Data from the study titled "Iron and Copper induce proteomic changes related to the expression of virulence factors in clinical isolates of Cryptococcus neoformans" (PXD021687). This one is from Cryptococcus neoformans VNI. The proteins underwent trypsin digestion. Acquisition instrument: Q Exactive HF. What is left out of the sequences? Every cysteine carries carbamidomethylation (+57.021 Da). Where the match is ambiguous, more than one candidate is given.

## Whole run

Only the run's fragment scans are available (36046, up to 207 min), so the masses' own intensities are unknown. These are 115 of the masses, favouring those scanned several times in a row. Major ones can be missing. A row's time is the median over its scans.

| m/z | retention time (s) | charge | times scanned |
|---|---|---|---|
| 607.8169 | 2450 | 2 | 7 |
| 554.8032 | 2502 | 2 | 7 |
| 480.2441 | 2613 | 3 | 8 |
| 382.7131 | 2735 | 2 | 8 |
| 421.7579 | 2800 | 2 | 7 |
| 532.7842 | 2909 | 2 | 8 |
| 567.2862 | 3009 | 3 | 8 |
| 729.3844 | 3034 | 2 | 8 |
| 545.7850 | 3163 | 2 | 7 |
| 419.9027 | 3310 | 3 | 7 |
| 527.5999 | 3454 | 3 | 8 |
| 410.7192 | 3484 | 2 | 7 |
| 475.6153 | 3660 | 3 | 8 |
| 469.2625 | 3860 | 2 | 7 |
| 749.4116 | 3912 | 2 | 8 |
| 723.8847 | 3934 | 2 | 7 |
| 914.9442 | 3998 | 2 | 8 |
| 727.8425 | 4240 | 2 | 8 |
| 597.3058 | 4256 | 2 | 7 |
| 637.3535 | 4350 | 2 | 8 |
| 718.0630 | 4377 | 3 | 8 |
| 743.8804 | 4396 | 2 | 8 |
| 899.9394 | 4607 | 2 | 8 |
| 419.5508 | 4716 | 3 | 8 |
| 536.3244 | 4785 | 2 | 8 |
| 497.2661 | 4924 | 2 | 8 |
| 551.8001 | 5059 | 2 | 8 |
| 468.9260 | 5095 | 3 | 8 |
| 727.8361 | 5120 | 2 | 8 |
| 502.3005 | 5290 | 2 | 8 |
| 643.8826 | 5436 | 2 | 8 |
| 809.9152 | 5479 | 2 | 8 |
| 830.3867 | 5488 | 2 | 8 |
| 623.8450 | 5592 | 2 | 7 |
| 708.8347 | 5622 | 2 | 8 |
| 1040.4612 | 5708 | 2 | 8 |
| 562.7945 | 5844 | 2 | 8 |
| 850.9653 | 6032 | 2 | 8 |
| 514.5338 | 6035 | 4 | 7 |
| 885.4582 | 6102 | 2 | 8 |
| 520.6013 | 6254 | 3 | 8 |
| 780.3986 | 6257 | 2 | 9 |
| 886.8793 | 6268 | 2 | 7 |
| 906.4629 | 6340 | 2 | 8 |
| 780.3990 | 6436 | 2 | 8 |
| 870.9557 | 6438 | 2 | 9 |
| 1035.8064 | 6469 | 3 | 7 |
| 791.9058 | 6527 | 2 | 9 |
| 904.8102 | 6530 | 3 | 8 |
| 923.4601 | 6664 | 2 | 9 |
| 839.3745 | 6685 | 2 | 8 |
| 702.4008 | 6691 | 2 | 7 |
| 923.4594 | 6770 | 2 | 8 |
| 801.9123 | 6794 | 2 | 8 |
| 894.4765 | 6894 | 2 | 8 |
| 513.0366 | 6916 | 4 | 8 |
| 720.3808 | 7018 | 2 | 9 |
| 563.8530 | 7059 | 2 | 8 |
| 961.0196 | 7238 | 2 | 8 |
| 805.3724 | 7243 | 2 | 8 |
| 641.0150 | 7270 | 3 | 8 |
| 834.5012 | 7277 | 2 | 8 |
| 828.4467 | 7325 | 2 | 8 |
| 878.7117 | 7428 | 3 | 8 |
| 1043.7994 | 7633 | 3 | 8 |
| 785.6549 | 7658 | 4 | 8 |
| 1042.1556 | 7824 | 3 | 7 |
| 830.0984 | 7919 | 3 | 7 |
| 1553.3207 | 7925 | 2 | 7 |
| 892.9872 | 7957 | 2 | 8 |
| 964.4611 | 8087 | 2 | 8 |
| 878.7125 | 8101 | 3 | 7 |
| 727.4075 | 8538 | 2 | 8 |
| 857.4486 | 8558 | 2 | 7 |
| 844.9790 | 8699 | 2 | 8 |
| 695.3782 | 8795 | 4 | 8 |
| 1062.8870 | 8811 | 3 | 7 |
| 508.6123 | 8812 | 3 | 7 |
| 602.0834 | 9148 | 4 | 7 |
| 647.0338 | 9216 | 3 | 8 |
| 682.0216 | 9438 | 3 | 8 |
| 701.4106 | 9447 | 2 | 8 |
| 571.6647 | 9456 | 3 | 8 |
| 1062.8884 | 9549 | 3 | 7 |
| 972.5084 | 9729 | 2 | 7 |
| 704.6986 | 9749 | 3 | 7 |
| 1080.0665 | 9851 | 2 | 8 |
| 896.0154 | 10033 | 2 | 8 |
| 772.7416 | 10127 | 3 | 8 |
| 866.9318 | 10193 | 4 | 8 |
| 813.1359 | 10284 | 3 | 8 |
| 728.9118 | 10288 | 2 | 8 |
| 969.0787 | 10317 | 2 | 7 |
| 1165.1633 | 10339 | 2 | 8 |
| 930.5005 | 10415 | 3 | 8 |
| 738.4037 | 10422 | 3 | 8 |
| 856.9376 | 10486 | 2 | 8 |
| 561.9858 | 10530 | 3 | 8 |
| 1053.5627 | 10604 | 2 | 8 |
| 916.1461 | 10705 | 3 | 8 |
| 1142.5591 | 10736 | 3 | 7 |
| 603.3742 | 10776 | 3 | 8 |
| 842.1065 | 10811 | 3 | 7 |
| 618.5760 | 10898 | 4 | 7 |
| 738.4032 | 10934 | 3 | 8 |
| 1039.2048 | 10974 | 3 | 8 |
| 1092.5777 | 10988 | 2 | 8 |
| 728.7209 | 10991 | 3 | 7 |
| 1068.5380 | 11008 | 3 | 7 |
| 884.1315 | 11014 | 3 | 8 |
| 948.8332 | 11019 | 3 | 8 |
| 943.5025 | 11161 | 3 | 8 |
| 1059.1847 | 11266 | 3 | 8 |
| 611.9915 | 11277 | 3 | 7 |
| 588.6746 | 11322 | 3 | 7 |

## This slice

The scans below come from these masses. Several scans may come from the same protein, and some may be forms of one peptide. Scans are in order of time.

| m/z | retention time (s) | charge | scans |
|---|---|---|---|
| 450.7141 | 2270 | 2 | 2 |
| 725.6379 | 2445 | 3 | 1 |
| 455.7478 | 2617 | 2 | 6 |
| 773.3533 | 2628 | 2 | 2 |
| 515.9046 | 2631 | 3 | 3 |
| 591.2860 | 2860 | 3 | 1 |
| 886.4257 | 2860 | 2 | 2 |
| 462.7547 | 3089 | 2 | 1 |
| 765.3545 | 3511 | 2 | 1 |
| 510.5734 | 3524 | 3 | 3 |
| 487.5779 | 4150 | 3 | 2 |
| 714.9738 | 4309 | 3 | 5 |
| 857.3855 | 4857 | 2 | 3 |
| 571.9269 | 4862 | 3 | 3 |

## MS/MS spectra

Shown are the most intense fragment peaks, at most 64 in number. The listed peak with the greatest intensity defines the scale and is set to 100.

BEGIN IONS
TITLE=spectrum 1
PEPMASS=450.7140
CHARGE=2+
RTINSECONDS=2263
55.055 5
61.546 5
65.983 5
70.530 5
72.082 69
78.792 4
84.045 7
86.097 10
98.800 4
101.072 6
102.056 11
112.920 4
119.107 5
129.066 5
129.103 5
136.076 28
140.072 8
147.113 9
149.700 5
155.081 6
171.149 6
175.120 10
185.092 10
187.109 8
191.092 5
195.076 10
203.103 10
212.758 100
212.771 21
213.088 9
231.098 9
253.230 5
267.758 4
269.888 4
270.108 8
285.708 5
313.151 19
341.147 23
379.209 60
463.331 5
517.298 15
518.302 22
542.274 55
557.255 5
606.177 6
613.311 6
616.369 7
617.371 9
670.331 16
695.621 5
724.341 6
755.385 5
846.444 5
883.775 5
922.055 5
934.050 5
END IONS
First choice: ETGAYGFR
Estimated confidence: very strong
Source protein: Alpha-amylase (CNAG_03146, J9VPG5)
Peak annotations:
- E-H2O immonium, 84.045
- a1, 102.056
- Y immonium, 136.076
- y1, 175.120
- a2, 203.103
- b2-H2O, 213.088
- b2, 231.098
- b3-H2O, 270.108
- b4-H2O, 341.147
- y3, 379.209
- y4, 542.274
- y5, 613.311
- y6, 670.331

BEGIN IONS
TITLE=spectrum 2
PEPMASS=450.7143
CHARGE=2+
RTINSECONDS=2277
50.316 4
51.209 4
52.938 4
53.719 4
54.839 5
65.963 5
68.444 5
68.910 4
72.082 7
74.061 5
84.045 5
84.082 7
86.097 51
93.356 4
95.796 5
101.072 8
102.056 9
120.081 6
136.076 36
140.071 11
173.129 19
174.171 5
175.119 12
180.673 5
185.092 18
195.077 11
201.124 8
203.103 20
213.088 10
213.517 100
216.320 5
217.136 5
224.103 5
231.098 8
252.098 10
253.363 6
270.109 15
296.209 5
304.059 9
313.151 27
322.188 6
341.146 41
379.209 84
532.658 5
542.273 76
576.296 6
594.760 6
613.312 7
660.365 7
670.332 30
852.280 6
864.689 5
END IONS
The same precursor as scan 1 and at about the same time. Shared peaks include that scan's b2, y1, y3, y4, y5 and y6.
First choice: ETGAYGFR
Estimated confidence: very strong
Source protein: Alpha-amylase (CNAG_03146, J9VPG5)
Peak annotations:
- T immonium, 74.061
- E-H2O immonium, 84.045
- a1, 102.056
- F immonium, 120.081
- Y immonium, 136.076
- y1, 175.119
- a2, 203.103
- b2-H2O, 213.088
- b2, 231.098
- b3-H2O, 270.109
- y2, 322.188
- b4-H2O, 341.146
- y3, 379.209
- y4, 542.273
- y5, 613.312
- y6, 670.332

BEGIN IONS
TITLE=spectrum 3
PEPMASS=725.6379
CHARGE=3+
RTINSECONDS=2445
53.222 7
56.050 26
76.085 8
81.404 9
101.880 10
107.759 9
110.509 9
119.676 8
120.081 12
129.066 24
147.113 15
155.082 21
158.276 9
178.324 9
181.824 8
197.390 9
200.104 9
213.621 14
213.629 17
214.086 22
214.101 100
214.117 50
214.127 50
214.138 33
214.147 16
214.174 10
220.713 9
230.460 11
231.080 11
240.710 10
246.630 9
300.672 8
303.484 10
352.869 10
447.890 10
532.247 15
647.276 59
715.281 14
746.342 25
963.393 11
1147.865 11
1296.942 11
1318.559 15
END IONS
First choice: AGADDKEEFM[+15.9949]ATM[+15.9949]VDENNR
Estimated confidence: strong
Source protein: Alpha-amylase (CNAG_03146, J9VPG5)
Peak annotations:
- F immonium, 120.081
- b2, 129.066
- b3, 200.104
- y4, 532.247
- y5, 647.276
- b13(2+), 715.281
- y6, 746.342
- b9, 963.393

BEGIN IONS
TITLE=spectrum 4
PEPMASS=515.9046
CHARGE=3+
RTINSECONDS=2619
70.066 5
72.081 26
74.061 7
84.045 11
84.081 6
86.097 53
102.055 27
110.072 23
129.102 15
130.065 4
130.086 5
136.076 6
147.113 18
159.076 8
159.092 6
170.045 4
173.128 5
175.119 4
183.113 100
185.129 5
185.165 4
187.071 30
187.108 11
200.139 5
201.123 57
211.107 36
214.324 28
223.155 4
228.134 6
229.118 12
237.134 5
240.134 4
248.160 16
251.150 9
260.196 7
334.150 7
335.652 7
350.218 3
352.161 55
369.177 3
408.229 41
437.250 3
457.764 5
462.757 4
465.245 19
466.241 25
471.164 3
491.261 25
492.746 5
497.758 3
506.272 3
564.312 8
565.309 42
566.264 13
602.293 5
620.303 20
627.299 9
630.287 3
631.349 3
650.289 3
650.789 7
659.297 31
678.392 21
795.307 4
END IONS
First choice: EVGEM[+15.9949]HNIEGWTK
Estimated confidence: very strong
Source protein: Alpha-amylase (CNAG_03146, J9VPG5)
Peak annotations:
- V immonium, 72.081
- y1(2+), 74.061
- E-H2O immonium, 84.045
- K-NH3 immonium, 84.081
- L/I immonium, 86.097
- a1, 102.055
- H immonium, 110.072
- y1-H2O, 129.102
- y1-NH3, 130.086
- y1, 147.113
- GE-CO internal, 159.076
- W immonium, 159.092
- GE internal, 187.071
- NI-CO internal, 200.139
- a2, 201.123
- b2-H2O, 211.107
- NI internal, 228.134
- b2, 229.118
- y2, 248.160
- GEM[+15.9949]H internal, 471.164
- y4, 491.261
- y8(2+), 492.746
- y9(2+), 566.264
- y5-H2O, 602.293
- y5, 620.303
- y11-CH4SO(2+), 627.299
- y11-H2O(2+), 650.289
- y11-NH3(2+), 650.789
- y11(2+), 659.297
- b7-H2O, 795.307
Looks chimeric with: DVHIVGYAR/2 at m/z 515.28, with y1 175.119, b3 352.161, b4 465.245, y4 466.241, b5 564.312, y5 565.309, y6 678.392

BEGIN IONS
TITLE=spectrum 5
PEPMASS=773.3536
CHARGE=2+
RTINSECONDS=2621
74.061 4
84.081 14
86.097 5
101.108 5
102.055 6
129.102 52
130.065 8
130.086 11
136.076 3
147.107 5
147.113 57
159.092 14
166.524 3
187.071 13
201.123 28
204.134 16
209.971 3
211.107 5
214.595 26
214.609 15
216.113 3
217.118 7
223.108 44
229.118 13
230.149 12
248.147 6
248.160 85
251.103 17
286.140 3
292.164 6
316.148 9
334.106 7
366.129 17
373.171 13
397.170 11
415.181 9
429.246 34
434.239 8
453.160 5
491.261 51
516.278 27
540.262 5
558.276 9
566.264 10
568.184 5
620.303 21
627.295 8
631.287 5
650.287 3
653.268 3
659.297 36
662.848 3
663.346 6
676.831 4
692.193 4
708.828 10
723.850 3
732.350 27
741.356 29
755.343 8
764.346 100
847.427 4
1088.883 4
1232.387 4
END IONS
Same neutral mass as scan 4, at another charge and at about the same time. Recurring here: scan 4's b2, y1, y2, y4, y5, y9(2+) and y11(2+).
First choice: EVGEM[+15.9949]HNIEGWTK
Estimated confidence: very strong
Source protein: Alpha-amylase (CNAG_03146, J9VPG5)
Peak annotations:
- T immonium, 74.061
- K-NH3 immonium, 84.081
- L/I immonium, 86.097
- K immonium, 101.108
- a1, 102.055
- y1-H2O, 129.102
- y1-NH3, 130.086
- y1, 147.113
- W immonium, 159.092
- GE internal, 187.071
- a2, 201.123
- b2-H2O, 211.107
- b2, 229.118
- y2-H2O, 230.149
- y2, 248.160
- b3, 286.140
- GEM[+15.9949] internal, 334.106
- b4-H2O, 397.170
- b4, 415.181
- y3, 434.239
- y4, 491.261
- y9(2+), 566.264
- y5, 620.303
- y11-CH4SO(2+), 627.295
- y11-H2O(2+), 650.287
- y11(2+), 659.297
- y12-CH4SO(2+), 676.831
- y12(2+), 708.828
- precursor-CH4SO(2+), 741.356
- precursor-H2O(2+), 764.346
- y7, 847.427

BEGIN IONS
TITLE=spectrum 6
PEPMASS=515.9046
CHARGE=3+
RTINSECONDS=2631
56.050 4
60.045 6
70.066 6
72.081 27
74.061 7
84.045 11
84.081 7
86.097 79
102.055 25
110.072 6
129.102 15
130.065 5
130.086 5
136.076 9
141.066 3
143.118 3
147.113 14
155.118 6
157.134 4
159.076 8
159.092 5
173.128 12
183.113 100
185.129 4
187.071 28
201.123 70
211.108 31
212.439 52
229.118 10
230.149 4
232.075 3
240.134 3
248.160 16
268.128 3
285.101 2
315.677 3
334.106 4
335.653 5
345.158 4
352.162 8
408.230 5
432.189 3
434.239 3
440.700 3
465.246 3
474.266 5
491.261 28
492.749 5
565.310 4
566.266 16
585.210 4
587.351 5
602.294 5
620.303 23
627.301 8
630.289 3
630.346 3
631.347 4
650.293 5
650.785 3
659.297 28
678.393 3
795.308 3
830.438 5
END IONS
The same precursor as scan 4 and at about the same time. The peaks in common include scan 4's y1, y1(2+), y2, y4, y5, y8(2+), y9(2+) and y11(2+).
First choice: EVGEM[+15.9949]HNIEGWTK
Estimated confidence: very strong
Source protein: Alpha-amylase (CNAG_03146, J9VPG5)
Peak annotations:
- V immonium, 72.081
- y1(2+), 74.061
- E-H2O immonium, 84.045
- K-NH3 immonium, 84.081
- L/I immonium, 86.097
- a1, 102.055
- H immonium, 110.072
- y1-H2O, 129.102
- y1-NH3, 130.086
- y1, 147.113
- GE-CO internal, 159.076
- W immonium, 159.092
- GE internal, 187.071
- a2, 201.123
- b2-H2O, 211.108
- b2, 229.118
- y2-H2O, 230.149
- y2, 248.160
- b3-H2O, 268.128
- M[+15.9949]H internal, 285.101
- GEM[+15.9949] internal, 334.106
- GWT internal, 345.158
- y3, 434.239
- y4, 491.261
- y8(2+), 492.749
- y9(2+), 566.266
- y5-H2O, 602.294
- y5, 620.303
- y11-CH4SO(2+), 627.301
- y11-H2O(2+), 650.293
- y11-NH3(2+), 650.785
- y11(2+), 659.297
- b7-H2O, 795.308
Looks chimeric with: DVHIVGYAR/2 at m/z 515.28, with b3 352.162, b4 465.246, y5 565.310, y6 678.393

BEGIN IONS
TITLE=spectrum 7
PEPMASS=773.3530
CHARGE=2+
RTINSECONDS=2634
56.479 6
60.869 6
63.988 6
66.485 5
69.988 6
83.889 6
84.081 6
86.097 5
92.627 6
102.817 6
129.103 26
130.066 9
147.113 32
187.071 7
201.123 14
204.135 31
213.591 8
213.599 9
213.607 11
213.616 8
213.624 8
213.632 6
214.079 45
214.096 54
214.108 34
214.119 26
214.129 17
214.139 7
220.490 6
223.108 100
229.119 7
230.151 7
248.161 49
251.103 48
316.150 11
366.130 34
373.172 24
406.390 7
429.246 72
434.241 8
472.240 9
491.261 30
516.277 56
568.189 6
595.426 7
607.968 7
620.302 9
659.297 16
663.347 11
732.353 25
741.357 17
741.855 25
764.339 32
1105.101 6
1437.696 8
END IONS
The same neutral mass as scan 4, at another charge and at about the same time. Shared peaks include scan 4's b2, y1, y2, y4, y5 and y11(2+).
First choice: EVGEM[+15.9949]HNIEGWTK
Estimated confidence: very strong
Source protein: Alpha-amylase (CNAG_03146, J9VPG5)
Peak annotations:
- K-NH3 immonium, 84.081
- L/I immonium, 86.097
- y1-H2O, 129.103
- y1, 147.113
- a2, 201.123
- b2, 229.119
- y2-H2O, 230.151
- y2, 248.161
- y3, 434.241
- y4, 491.261
- y5, 620.302
- y11(2+), 659.297
- precursor-CH4SO(2+), 741.357
- precursor-CH4SO(2+)+i, 741.855
- precursor-H2O(2+), 764.339

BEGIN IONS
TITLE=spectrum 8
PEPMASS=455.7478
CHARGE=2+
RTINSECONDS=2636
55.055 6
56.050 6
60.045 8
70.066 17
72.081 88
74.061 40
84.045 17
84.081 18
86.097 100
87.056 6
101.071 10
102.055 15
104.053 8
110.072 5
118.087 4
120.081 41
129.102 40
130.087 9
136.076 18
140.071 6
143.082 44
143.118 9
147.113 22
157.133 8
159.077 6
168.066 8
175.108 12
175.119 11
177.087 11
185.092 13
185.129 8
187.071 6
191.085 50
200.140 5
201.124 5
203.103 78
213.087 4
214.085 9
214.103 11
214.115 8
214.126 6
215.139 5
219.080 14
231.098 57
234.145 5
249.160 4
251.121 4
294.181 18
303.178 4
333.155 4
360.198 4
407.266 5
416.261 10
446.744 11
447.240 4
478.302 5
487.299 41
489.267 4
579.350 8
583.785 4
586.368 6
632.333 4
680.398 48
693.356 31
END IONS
First choice: TETTAIFK
Estimated confidence: very strong
Source protein: Alpha-amylase (CNAG_03146, J9VPG5)
Peak annotations:
- a1, 74.061
- E-H2O immonium, 84.045
- K-NH3 immonium, 84.081
- L/I immonium, 86.097
- E immonium, 102.055
- F immonium, 120.081
- y1-H2O, 129.102
- y1-NH3, 130.087
- y1, 147.113
- AI-CO internal, 157.133
- AI internal, 185.129
- a2, 203.103
- b2-H2O, 213.087
- b2, 231.098
- y2, 294.181
- y3, 407.266
- precursor-H2O(2+), 446.744
- y4, 478.302
- y5, 579.350
- y6, 680.398

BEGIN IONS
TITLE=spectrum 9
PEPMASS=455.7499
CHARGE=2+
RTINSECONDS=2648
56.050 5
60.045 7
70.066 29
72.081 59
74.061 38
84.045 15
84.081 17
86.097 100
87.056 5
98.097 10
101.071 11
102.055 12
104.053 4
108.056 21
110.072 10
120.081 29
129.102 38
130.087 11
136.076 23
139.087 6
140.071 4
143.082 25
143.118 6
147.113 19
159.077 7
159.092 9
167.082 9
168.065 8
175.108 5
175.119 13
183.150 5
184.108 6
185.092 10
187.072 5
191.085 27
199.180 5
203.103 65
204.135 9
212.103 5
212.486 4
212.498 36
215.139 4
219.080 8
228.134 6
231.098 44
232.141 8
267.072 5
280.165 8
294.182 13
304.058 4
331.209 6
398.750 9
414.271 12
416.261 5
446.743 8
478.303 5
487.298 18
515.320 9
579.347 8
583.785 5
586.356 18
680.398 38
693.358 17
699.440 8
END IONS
Same precursor as scan 8 and at about the same time. Recurring here: that scan's b2, y1, y2, y4, y5 and y6.
First choice: TETTAIFK
Estimated confidence: very strong
Source protein: Alpha-amylase (CNAG_03146, J9VPG5)
Peak annotations:
- a1, 74.061
- E-H2O immonium, 84.045
- K-NH3 immonium, 84.081
- L/I immonium, 86.097
- E immonium, 102.055
- F immonium, 120.081
- y1-H2O, 129.102
- y1-NH3, 130.087
- y1, 147.113
- a2, 203.103
- b2, 231.098
- y2, 294.182
- precursor-H2O(2+), 446.743
- y4, 478.303
- y5, 579.347
- y6, 680.398

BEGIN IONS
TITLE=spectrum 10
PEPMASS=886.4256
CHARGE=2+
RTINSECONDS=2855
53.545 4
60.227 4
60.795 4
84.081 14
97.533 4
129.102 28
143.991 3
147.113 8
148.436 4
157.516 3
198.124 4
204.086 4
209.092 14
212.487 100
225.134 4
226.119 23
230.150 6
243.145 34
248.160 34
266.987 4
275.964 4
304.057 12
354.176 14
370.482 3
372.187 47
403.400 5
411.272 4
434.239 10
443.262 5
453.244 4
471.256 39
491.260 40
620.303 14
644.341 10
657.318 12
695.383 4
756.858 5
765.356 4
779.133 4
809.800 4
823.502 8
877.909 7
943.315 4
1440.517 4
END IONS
Relative to scan 5, this peptide measures about 226.14 Da heavier. The peaks in common include that scan's y1, y2, y3, y4 and y5.
First choice: NKEVGEMHNIEGWTK
Estimated confidence: very strong
Source protein: Alpha-amylase (CNAG_03146, J9VPG5)
Peak annotations:
- K-NH3 immonium, 84.081
- y1-H2O, 129.102
- y1, 147.113
- b2-H2O, 225.134
- b2-NH3, 226.119
- y2-H2O, 230.150
- b2, 243.145
- y2, 248.160
- b3-H2O, 354.176
- b3, 372.187
- y3, 434.239
- a4, 443.262
- b4-H2O, 453.244
- b4, 471.256
- y4, 491.260
- y5, 620.303
- b6, 657.318
- y13(2+), 765.356
- precursor-NH3(2+), 877.909

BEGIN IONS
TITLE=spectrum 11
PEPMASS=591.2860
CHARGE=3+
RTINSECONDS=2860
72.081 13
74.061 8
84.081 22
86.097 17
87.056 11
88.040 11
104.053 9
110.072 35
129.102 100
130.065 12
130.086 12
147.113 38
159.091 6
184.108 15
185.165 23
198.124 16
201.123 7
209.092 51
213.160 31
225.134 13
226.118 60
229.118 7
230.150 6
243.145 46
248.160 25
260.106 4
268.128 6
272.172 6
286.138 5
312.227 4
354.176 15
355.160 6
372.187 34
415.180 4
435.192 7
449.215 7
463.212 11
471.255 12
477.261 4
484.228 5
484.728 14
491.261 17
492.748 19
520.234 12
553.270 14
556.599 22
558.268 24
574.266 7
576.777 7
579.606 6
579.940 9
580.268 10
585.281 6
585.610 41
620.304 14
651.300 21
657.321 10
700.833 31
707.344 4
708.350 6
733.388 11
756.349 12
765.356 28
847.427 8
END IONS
The same neutral mass as scan 10, in a different charge state and at about the same time. Recurring here: that scan's b3, b4, b6, y1, y2, y4, y5 and y13(2+).
First choice: NKEVGEMHNIEGWTK
Estimated confidence: very strong
Source protein: Alpha-amylase (CNAG_03146, J9VPG5)
Peak annotations:
- V immonium, 72.081
- y1(2+), 74.061
- K-NH3 immonium, 84.081
- L/I immonium, 86.097
- a1, 87.056
- M immonium, 104.053
- H immonium, 110.072
- y1-H2O, 129.102
- y1-NH3, 130.086
- y1, 147.113
- W immonium, 159.091
- EV-CO internal, 201.123
- b2-H2O, 225.134
- b2-NH3, 226.118
- EV internal, 229.118
- y2-H2O, 230.150
- b2, 243.145
- y2, 248.160
- EVG-H2O internal, 268.128
- EVG internal, 286.138
- b3-H2O, 354.176
- b3-NH3, 355.160
- b3, 372.187
- EVGE internal, 415.180
- b8(2+), 463.212
- b4, 471.255
- y4, 491.261
- y8(2+), 492.748
- b9(2+), 520.234
- y14(3+), 553.270
- y9(2+), 558.268
- b10(2+), 576.777
- precursor-H2O(3+), 585.281
- precursor-NH3(3+), 585.610
- y5, 620.304
- y11(2+), 651.300
- b6, 657.321
- y12(2+), 700.833
- y6, 733.388
- y13-H2O(2+), 756.349
- y13(2+), 765.356
- y7, 847.427

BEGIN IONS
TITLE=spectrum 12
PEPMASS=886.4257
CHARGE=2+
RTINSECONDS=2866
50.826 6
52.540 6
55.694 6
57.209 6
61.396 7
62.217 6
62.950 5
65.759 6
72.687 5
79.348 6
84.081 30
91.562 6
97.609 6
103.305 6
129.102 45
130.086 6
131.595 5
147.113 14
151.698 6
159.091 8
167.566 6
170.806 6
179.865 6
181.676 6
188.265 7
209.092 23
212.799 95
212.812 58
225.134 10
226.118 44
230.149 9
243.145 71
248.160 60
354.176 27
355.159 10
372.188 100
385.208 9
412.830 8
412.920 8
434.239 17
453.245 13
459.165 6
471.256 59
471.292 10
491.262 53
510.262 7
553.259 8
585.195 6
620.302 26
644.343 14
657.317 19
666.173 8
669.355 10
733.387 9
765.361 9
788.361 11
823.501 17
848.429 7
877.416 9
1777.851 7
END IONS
Same precursor as scan 10 and at about the same time. Recurring here: scan 10's b4, b6, y1, y2, y3, y4, y5 and y13(2+).
First choice: NKEVGEMHNIEGWTK
Estimated confidence: very strong
Source protein: Alpha-amylase (CNAG_03146, J9VPG5)
Peak annotations:
- K-NH3 immonium, 84.081
- y1-H2O, 129.102
- y1-NH3, 130.086
- y1, 147.113
- W immonium, 159.091
- b2-H2O, 225.134
- b2-NH3, 226.118
- y2-H2O, 230.149
- b2, 243.145
- y2, 248.160
- b3-H2O, 354.176
- b3-NH3, 355.159
- b3, 372.188
- y3, 434.239
- b4-H2O, 453.245
- b4, 471.256
- y4, 491.262
- b5-H2O, 510.262
- y5, 620.302
- b6, 657.317
- y6, 733.387
- y13(2+), 765.361
- b7, 788.361
- precursor-H2O(2+), 877.416

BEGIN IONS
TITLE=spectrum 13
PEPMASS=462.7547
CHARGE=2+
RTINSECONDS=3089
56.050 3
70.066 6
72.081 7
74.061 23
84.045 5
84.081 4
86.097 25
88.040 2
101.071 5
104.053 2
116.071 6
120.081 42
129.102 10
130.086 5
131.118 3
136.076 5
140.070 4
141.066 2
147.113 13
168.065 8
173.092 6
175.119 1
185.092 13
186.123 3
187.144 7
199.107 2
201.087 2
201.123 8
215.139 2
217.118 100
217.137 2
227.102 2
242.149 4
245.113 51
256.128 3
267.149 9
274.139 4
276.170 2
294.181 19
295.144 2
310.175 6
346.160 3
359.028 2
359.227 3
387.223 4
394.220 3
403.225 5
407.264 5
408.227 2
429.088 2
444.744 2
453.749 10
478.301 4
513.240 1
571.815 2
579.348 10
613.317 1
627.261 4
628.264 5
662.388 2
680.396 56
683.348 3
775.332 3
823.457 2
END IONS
Relative to scan 9, the neutral mass is about 14.01 Da heavier. The peaks in common include scan 9's y1, y2, y4, y5 and y6. Moved by the same mass: scan 9's b2 to 245.113.
First choice: TE[+14.0157]TTAIFK
Estimated confidence: strong
Source protein: Alpha-amylase (CNAG_03146, J9VPG5)
Peak annotations:
- a1, 74.061
- K-NH3 immonium, 84.081
- L/I immonium, 86.097
- F immonium, 120.081
- y1-H2O, 129.102
- y1-NH3, 130.086
- y1, 147.113
- TA internal, 173.092
- a2, 217.118
- b2-H2O, 227.102
- b2, 245.113
- TTA-H2O internal, 256.128
- TTA internal, 274.139
- y2-H2O, 276.170
- y2, 294.181
- b3, 346.160
- TTAI internal, 387.223
- y7-H2O(2+), 403.225
- y3, 407.264
- precursor-H2O(2+), 453.749
- y4, 478.301
- y5, 579.348
- b6-H2O, 613.317
- y6-H2O, 662.388
- y6, 680.396
- y7, 823.457

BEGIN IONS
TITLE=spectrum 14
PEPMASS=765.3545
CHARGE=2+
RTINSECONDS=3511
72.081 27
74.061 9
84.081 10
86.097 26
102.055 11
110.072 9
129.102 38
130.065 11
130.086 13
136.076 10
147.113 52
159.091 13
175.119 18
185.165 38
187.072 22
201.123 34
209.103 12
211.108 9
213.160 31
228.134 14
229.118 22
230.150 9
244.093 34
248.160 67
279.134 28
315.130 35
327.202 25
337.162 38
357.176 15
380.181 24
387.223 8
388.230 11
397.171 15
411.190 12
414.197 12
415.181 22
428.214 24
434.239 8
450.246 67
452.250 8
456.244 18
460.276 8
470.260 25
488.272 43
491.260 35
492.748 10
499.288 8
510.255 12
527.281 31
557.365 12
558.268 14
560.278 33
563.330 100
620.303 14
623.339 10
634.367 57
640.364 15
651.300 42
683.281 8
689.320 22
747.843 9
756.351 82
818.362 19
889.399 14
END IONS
Compared with scan 7, this peptide measures about 16.00 Da lighter. The peaks in common include that scan's b2, y1, y2, y3, y4 and y5. Moved by the same mass, divided by the ion's charge: that scan's y11(2+) to 651.300.
First choice: EVGEMHNIEGWTK
Estimated confidence: very strong
Source protein: Alpha-amylase (CNAG_03146, J9VPG5)
Peak annotations:
- V immonium, 72.081
- T immonium, 74.061
- K-NH3 immonium, 84.081
- L/I immonium, 86.097
- a1, 102.055
- H immonium, 110.072
- y1-H2O, 129.102
- y1-NH3, 130.086
- y1, 147.113
- W immonium, 159.091
- a2, 201.123
- b2-H2O, 211.108
- b2, 229.118
- y2-H2O, 230.150
- y2, 248.160
- NIE internal, 357.176
- b4-H2O, 397.171
- NIEG internal, 414.197
- b4, 415.181
- y3, 434.239
- y4, 491.260
- y8(2+), 492.748
- y9(2+), 558.268
- y5, 620.303
- y11(2+), 651.300
- b6, 683.281
- precursor-H2O(2+), 756.351
Looks chimeric with: VLNEALAEEGDNVR/2 at m/z 764.88, with y1 175.119, b2 213.160, b3 327.202, y3 388.230, b4 456.244, b5 527.281, y5 560.278, b6 640.364, y6 689.320, y7 818.362, y8 889.399

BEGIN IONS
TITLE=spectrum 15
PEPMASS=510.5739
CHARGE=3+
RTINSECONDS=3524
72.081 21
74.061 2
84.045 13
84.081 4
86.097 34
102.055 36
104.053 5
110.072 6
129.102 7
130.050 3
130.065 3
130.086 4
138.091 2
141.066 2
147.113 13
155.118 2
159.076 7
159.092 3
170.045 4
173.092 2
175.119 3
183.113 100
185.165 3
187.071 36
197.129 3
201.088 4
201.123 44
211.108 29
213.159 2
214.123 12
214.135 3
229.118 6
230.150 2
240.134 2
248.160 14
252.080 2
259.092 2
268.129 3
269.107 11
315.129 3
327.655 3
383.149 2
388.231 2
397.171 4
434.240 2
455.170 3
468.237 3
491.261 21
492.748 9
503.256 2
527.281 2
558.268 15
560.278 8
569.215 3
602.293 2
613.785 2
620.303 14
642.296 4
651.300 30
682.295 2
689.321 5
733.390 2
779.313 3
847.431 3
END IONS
The same neutral mass as scan 14, in a different charge state and at about the same time. Recurring here: that scan's y1, y2, y3, y4, y5, y8(2+), y9(2+) and y11(2+).
First choice: EVGEMHNIEGWTK
Estimated confidence: very strong
Source protein: Alpha-amylase (CNAG_03146, J9VPG5)
Peak annotations:
- V immonium, 72.081
- y1(2+), 74.061
- E-H2O immonium, 84.045
- K-NH3 immonium, 84.081
- L/I immonium, 86.097
- a1, 102.055
- M immonium, 104.053
- H immonium, 110.072
- y1-H2O, 129.102
- y1-NH3, 130.086
- y1, 147.113
- GE-CO internal, 159.076
- W immonium, 159.092
- GE internal, 187.071
- a2, 201.123
- b2-H2O, 211.108
- b2, 229.118
- y2-H2O, 230.150
- y2, 248.160
- b3-H2O, 268.129
- MH internal, 269.107
- MHN internal, 383.149
- b4-H2O, 397.171
- y3, 434.240
- GEMH internal, 455.170
- y4, 491.261
- y8(2+), 492.748
- y9(2+), 558.268
- y5-H2O, 602.293
- y10-H2O(2+), 613.785
- y5, 620.303
- y11-H2O(2+), 642.296
- y11(2+), 651.300
- y6, 733.390
- b7-H2O, 779.313
- y7, 847.431

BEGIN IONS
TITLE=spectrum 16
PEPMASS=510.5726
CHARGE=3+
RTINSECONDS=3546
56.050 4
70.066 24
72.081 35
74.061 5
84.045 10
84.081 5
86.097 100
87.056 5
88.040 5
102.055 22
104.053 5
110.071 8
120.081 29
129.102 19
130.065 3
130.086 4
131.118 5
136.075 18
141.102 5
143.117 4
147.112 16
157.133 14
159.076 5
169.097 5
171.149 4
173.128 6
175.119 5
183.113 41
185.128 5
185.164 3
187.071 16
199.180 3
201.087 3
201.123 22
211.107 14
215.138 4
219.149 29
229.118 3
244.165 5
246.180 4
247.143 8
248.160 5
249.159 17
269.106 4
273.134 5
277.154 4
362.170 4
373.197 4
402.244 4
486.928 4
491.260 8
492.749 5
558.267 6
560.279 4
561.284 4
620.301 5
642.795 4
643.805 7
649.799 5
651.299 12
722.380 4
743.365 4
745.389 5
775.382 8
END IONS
Same neutral mass as scan 14, in a different charge state. The peaks in common include scan 14's b2, y1, y2, y4, y5, y8(2+), y9(2+) and y11(2+).
First choice: EVGEMHNIEGWTK
Estimated confidence: very strong
Source protein: Alpha-amylase (CNAG_03146, J9VPG5)
Peak annotations:
- V immonium, 72.081
- y1(2+), 74.061
- E-H2O immonium, 84.045
- K-NH3 immonium, 84.081
- L/I immonium, 86.097
- N immonium, 87.056
- a1, 102.055
- M immonium, 104.053
- H immonium, 110.071
- y1-H2O, 129.102
- y1-NH3, 130.086
- y1, 147.112
- GE-CO internal, 159.076
- GE internal, 187.071
- a2, 201.123
- b2-H2O, 211.107
- b2, 229.118
- y2, 248.160
- MH internal, 269.106
- y4, 491.260
- y8(2+), 492.749
- y9(2+), 558.267
- y5, 620.301
- y11(2+), 651.299

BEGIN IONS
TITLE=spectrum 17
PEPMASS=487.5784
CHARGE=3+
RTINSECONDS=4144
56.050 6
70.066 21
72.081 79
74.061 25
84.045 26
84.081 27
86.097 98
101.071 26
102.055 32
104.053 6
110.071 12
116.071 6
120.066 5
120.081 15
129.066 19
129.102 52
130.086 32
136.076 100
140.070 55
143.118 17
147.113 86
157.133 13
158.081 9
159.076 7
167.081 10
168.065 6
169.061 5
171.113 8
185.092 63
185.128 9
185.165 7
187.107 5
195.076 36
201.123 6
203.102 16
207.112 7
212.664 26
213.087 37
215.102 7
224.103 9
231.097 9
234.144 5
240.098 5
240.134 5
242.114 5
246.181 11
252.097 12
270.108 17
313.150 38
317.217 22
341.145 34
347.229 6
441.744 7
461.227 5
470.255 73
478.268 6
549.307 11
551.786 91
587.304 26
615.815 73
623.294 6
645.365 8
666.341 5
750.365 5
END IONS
First choice: ETGAYGFRFDAVK
Estimated confidence: very strong
Source protein: Alpha-amylase (CNAG_03146, J9VPG5)
Peak annotations:
- V immonium, 72.081
- y1(2+), 74.061
- E-H2O immonium, 84.045
- K-NH3 immonium, 84.081
- GA-CO internal, 101.071
- a1, 102.055
- F immonium, 120.081
- GA internal, 129.066
- y1-H2O, 129.102
- y1-NH3, 130.086
- Y immonium, 136.076
- AV-CO internal, 143.118
- y1, 147.113
- TG internal, 159.076
- AV internal, 171.113
- a2, 203.102
- b2-H2O, 213.087
- b2, 231.097
- y2, 246.181
- b3-H2O, 270.108
- y3, 317.217
- b4-H2O, 341.145
- y7(2+), 441.744
- y8(2+), 470.255
- y9(2+), 551.786
- y10(2+), 587.304
- y11(2+), 615.815
- y12(2+), 666.341

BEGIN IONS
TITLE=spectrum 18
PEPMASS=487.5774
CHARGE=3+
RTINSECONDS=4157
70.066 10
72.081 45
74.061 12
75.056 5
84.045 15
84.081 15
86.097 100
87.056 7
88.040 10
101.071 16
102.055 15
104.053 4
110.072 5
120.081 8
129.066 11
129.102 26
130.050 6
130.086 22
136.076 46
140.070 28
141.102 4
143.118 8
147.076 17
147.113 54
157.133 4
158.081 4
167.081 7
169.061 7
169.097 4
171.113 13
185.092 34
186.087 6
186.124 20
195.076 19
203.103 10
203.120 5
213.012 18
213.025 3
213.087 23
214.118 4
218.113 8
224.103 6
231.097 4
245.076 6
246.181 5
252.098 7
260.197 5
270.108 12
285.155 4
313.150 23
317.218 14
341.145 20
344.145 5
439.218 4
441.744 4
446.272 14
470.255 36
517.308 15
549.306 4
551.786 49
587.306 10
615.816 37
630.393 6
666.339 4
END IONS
Same precursor as scan 17 and at about the same time. Recurring here: that scan's y2, y3, y7(2+), y8(2+), y9(2+), y10(2+), y11(2+) and y12(2+).
First choice: ETGAYGFRFDAVK
Estimated confidence: very strong
Source protein: Alpha-amylase (CNAG_03146, J9VPG5)
Peak annotations:
- V immonium, 72.081
- y1(2+), 74.061
- E-H2O immonium, 84.045
- K-NH3 immonium, 84.081
- D immonium, 88.040
- GA-CO internal, 101.071
- a1, 102.055
- F immonium, 120.081
- GA internal, 129.066
- y1-H2O, 129.102
- y1-NH3, 130.086
- Y immonium, 136.076
- AV-CO internal, 143.118
- y1, 147.113
- AV internal, 171.113
- a2, 203.103
- b2-H2O, 213.087
- b2, 231.097
- y2, 246.181
- b3-H2O, 270.108
- y3, 317.218
- b4-H2O, 341.145
- y7(2+), 441.744
- y8(2+), 470.255
- y9(2+), 551.786
- y10(2+), 587.306
- y11(2+), 615.816
- y12(2+), 666.339

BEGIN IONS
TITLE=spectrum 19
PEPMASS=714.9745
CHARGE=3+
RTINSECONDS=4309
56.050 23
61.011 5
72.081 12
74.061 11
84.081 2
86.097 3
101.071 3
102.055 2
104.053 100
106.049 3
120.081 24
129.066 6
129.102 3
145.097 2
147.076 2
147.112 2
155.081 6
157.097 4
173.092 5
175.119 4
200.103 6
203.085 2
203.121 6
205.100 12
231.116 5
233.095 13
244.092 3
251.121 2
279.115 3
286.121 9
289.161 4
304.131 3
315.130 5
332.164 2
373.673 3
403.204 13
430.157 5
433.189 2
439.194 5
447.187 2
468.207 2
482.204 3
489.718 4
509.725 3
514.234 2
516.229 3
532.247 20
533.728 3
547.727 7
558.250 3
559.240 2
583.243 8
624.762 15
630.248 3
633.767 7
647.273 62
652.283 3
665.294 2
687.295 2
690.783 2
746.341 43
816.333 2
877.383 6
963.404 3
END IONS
Compared with scan 3, the neutral mass is about 31.99 Da lighter. Shared peaks include that scan's b2, b3, b9, y4, y5 and y6.
First choice: AGADDKEEFMATMVDENNR
Estimated confidence: very strong
Source protein: Alpha-amylase (CNAG_03146, J9VPG5)
Peak annotations:
- V immonium, 72.081
- T immonium, 74.061
- K-NH3 immonium, 84.081
- a2, 101.071
- E immonium, 102.055
- M immonium, 104.053
- F immonium, 120.081
- b2, 129.066
- AT-CO internal, 145.097
- AT-H2O internal, 155.081
- AT internal, 173.092
- y1, 175.119
- b3, 200.103
- MA internal, 203.085
- MV-CO internal, 203.121
- TM-CO internal, 205.100
- MV internal, 231.116
- TM internal, 233.095
- EN internal, 244.092
- FM-CO internal, 251.121
- FM internal, 279.115
- MAT-H2O internal, 286.121
- y2, 289.161
- MAT internal, 304.131
- b4, 315.130
- TMV internal, 332.164
- y6(2+), 373.673
- y3, 403.204
- b5, 430.157
- y7(2+), 439.194
- TMVD internal, 447.187
- b9(2+), 482.204
- y8(2+), 489.718
- y4-H2O, 514.234
- y9-H2O(2+), 516.229
- y4, 532.247
- b10(2+), 547.727
- b6, 558.250
- b11(2+), 583.243
- b12-H2O(2+), 624.762
- y5-NH3, 630.248
- b12(2+), 633.767
- y5, 647.273
- b7, 687.295
- y6, 746.341
- b8, 816.333
- y7, 877.383
- b9, 963.404

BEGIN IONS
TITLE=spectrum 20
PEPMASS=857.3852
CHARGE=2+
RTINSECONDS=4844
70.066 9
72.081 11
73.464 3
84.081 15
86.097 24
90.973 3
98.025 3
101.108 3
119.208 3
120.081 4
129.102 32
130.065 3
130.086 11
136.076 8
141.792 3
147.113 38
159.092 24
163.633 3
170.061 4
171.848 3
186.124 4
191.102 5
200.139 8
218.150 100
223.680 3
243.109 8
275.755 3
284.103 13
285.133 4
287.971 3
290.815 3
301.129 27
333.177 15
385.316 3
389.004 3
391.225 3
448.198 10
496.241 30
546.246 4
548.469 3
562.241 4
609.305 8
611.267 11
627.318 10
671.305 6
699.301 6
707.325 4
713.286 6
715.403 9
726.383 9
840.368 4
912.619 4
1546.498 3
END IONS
First choice: WNFNHFTGVDYDAK
Estimated confidence: very strong
Source protein: Alpha-amylase (CNAG_03146, J9VPG5)
Peak annotations:
- V immonium, 72.081
- K-NH3 immonium, 84.081
- K immonium, 101.108
- F immonium, 120.081
- y1-H2O, 129.102
- y1-NH3, 130.086
- Y immonium, 136.076
- y1, 147.113
- W immonium, 159.092
- y2-H2O, 200.139
- y2, 218.150
- b2-NH3, 284.103
- HF internal, 285.133
- b2, 301.129
- y3, 333.177
- b3, 448.198
- y4, 496.241
- FNHF internal, 546.246
- b4, 562.241
- y5, 611.267
- a5, 671.305
- b5, 699.301
- y12(2+), 707.325

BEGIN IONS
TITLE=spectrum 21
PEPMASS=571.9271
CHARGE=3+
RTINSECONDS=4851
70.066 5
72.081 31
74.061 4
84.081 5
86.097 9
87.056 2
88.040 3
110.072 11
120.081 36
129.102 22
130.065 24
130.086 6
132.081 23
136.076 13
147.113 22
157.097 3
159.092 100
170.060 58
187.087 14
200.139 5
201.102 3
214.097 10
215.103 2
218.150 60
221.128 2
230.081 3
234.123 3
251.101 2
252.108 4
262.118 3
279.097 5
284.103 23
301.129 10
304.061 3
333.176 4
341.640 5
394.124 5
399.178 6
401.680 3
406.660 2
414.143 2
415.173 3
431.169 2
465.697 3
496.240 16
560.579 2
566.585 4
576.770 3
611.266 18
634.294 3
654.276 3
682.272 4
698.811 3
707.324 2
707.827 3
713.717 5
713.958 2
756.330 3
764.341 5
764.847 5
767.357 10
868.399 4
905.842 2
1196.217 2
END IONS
Same neutral mass as scan 20, in a different charge state and at about the same time. Recurring here: that scan's b2, y1, y2, y3, y4, y5 and y12(2+).
First choice: WNFNHFTGVDYDAK
Estimated confidence: very strong
Source protein: Alpha-amylase (CNAG_03146, J9VPG5)
Peak annotations:
- V immonium, 72.081
- y1(2+), 74.061
- K-NH3 immonium, 84.081
- N immonium, 87.056
- D immonium, 88.040
- H immonium, 110.072
- F immonium, 120.081
- y1-H2O, 129.102
- y1-NH3, 130.086
- Y immonium, 136.076
- y1, 147.113
- GV internal, 157.097
- W immonium, 159.092
- y2-H2O, 200.139
- VD internal, 215.103
- y2, 218.150
- NF-CO internal, 234.123
- DY-CO internal, 251.101
- NH internal, 252.108
- NF internal, 262.118
- DY internal, 279.097
- b2-NH3, 284.103
- b2, 301.129
- y3, 333.176
- b5-NH3(2+), 341.640
- DYD internal, 394.124
- FNH internal, 399.178
- b6-NH3(2+), 415.173
- b3-NH3, 431.169
- b7-NH3(2+), 465.697
- y4, 496.240
- y10(2+), 576.770
- y5, 611.266
- b5-NH3, 682.272
- y12-NH3(2+), 698.811
- y12(2+), 707.324
- y12(2+)+i, 707.827
- y13(2+), 764.341
- y13(2+)+i, 764.847
- y7, 767.357
- y8, 868.399

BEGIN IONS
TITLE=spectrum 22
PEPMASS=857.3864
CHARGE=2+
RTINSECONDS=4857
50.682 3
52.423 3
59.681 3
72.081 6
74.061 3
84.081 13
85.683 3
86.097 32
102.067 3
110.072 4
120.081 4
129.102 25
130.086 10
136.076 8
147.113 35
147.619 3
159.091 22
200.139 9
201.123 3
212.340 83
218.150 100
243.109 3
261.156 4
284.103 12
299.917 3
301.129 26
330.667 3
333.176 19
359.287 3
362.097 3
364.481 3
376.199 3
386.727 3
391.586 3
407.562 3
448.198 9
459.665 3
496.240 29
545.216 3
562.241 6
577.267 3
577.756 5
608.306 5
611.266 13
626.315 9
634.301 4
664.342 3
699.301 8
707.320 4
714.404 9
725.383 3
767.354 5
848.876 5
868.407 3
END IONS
The same neutral mass as scan 21, in a different charge state and at about the same time. Shared peaks include scan 21's y1, y2, y3, y4, y5, y7, y8 and y12(2+).
First choice: WNFNHFTGVDYDAK
Estimated confidence: very strong
Source protein: Alpha-amylase (CNAG_03146, J9VPG5)
Peak annotations:
- V immonium, 72.081
- T immonium, 74.061
- K-NH3 immonium, 84.081
- H immonium, 110.072
- F immonium, 120.081
- y1-H2O, 129.102
- y1-NH3, 130.086
- Y immonium, 136.076
- y1, 147.113
- W immonium, 159.091
- y2-H2O, 200.139
- y2-NH3, 201.123
- y2, 218.150
- b2-NH3, 284.103
- b2, 301.129
- y3, 333.176
- b3, 448.198
- y4, 496.240
- b4-NH3, 545.216
- b4, 562.241
- y5, 611.266
- b5, 699.301
- y12(2+), 707.320
- y7, 767.354
- precursor-NH3(2+), 848.876
- y8, 868.407

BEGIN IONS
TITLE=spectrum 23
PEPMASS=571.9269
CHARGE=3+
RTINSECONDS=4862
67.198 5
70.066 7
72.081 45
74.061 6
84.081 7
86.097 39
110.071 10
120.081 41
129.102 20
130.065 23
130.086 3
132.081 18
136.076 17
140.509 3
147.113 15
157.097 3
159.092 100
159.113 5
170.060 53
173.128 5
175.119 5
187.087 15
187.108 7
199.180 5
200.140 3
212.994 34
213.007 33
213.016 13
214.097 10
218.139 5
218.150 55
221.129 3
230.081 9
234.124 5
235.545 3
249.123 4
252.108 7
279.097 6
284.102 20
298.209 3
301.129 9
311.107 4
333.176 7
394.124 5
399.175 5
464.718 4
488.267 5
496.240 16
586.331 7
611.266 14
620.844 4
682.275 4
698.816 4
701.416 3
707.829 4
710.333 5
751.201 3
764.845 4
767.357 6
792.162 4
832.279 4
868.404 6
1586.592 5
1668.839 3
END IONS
Same precursor as scan 21 and at about the same time. Shared peaks include scan 21's y1, y1(2+), y2, y3, y4, y5, y7 and y8.
First choice: WNFNHFTGVDYDAK
Estimated confidence: very strong
Source protein: Alpha-amylase (CNAG_03146, J9VPG5)
Peak annotations:
- V immonium, 72.081
- y1(2+), 74.061
- K-NH3 immonium, 84.081
- H immonium, 110.071
- F immonium, 120.081
- y1-H2O, 129.102
- y1-NH3, 130.086
- Y immonium, 136.076
- y1, 147.113
- GV internal, 157.097
- W immonium, 159.092
- y2-H2O, 200.140
- y2, 218.150
- FT-CO internal, 221.129
- FT internal, 249.123
- NH internal, 252.108
- DY internal, 279.097
- b2-NH3, 284.102
- b2, 301.129
- y3, 333.176
- DYD internal, 394.124
- FNH internal, 399.175
- y4, 496.240
- y5, 611.266
- b5-NH3, 682.275
- y12-NH3(2+), 698.816
- y6, 710.333
- y7, 767.357
- y8, 868.404

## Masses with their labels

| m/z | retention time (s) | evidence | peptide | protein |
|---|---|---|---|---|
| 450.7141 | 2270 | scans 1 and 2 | ETGAYGFR | Alpha-amylase (J9VPG5) |
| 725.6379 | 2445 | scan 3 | AGADDKEEFM[+15.9949]ATM[+15.9949]VDENNR | Alpha-amylase (J9VPG5) |
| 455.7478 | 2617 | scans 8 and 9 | TETTAIFK | Alpha-amylase (J9VPG5) |
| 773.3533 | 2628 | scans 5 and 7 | EVGEM[+15.9949]HNIEGWTK | Alpha-amylase (J9VPG5) |
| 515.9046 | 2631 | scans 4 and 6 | EVGEM[+15.9949]HNIEGWTK | Alpha-amylase (J9VPG5) |
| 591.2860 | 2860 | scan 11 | NKEVGEMHNIEGWTK | Alpha-amylase (J9VPG5) |
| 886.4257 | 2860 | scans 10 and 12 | NKEVGEMHNIEGWTK | Alpha-amylase (J9VPG5) |
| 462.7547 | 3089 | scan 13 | TE[+14.0157]TTAIFK | Alpha-amylase (J9VPG5) |
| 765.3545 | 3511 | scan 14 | EVGEMHNIEGWTK | Alpha-amylase (J9VPG5) |
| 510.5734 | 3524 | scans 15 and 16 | EVGEMHNIEGWTK | Alpha-amylase (J9VPG5) |
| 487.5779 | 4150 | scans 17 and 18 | ETGAYGFRFDAVK | Alpha-amylase (J9VPG5) |
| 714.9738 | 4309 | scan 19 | AGADDKEEFMATMVDENNR | Alpha-amylase (J9VPG5) |
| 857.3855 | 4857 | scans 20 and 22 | WNFNHFTGVDYDAK | Alpha-amylase (J9VPG5) |
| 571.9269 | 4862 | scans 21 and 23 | WNFNHFTGVDYDAK | Alpha-amylase (J9VPG5) |

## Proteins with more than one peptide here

- Scans 1, 2, 3, 4, 5, 6, 7, 8, 9, 10, 11, 12, 13, 14, 15, 16, 17, 18, 19, 20, 21, 22 and 23: 7 peptides of Alpha-amylase (CNAG_03146, J9VPG5). These scans cover residues 175-208, 223-244 and 292-304 of its 561 residues.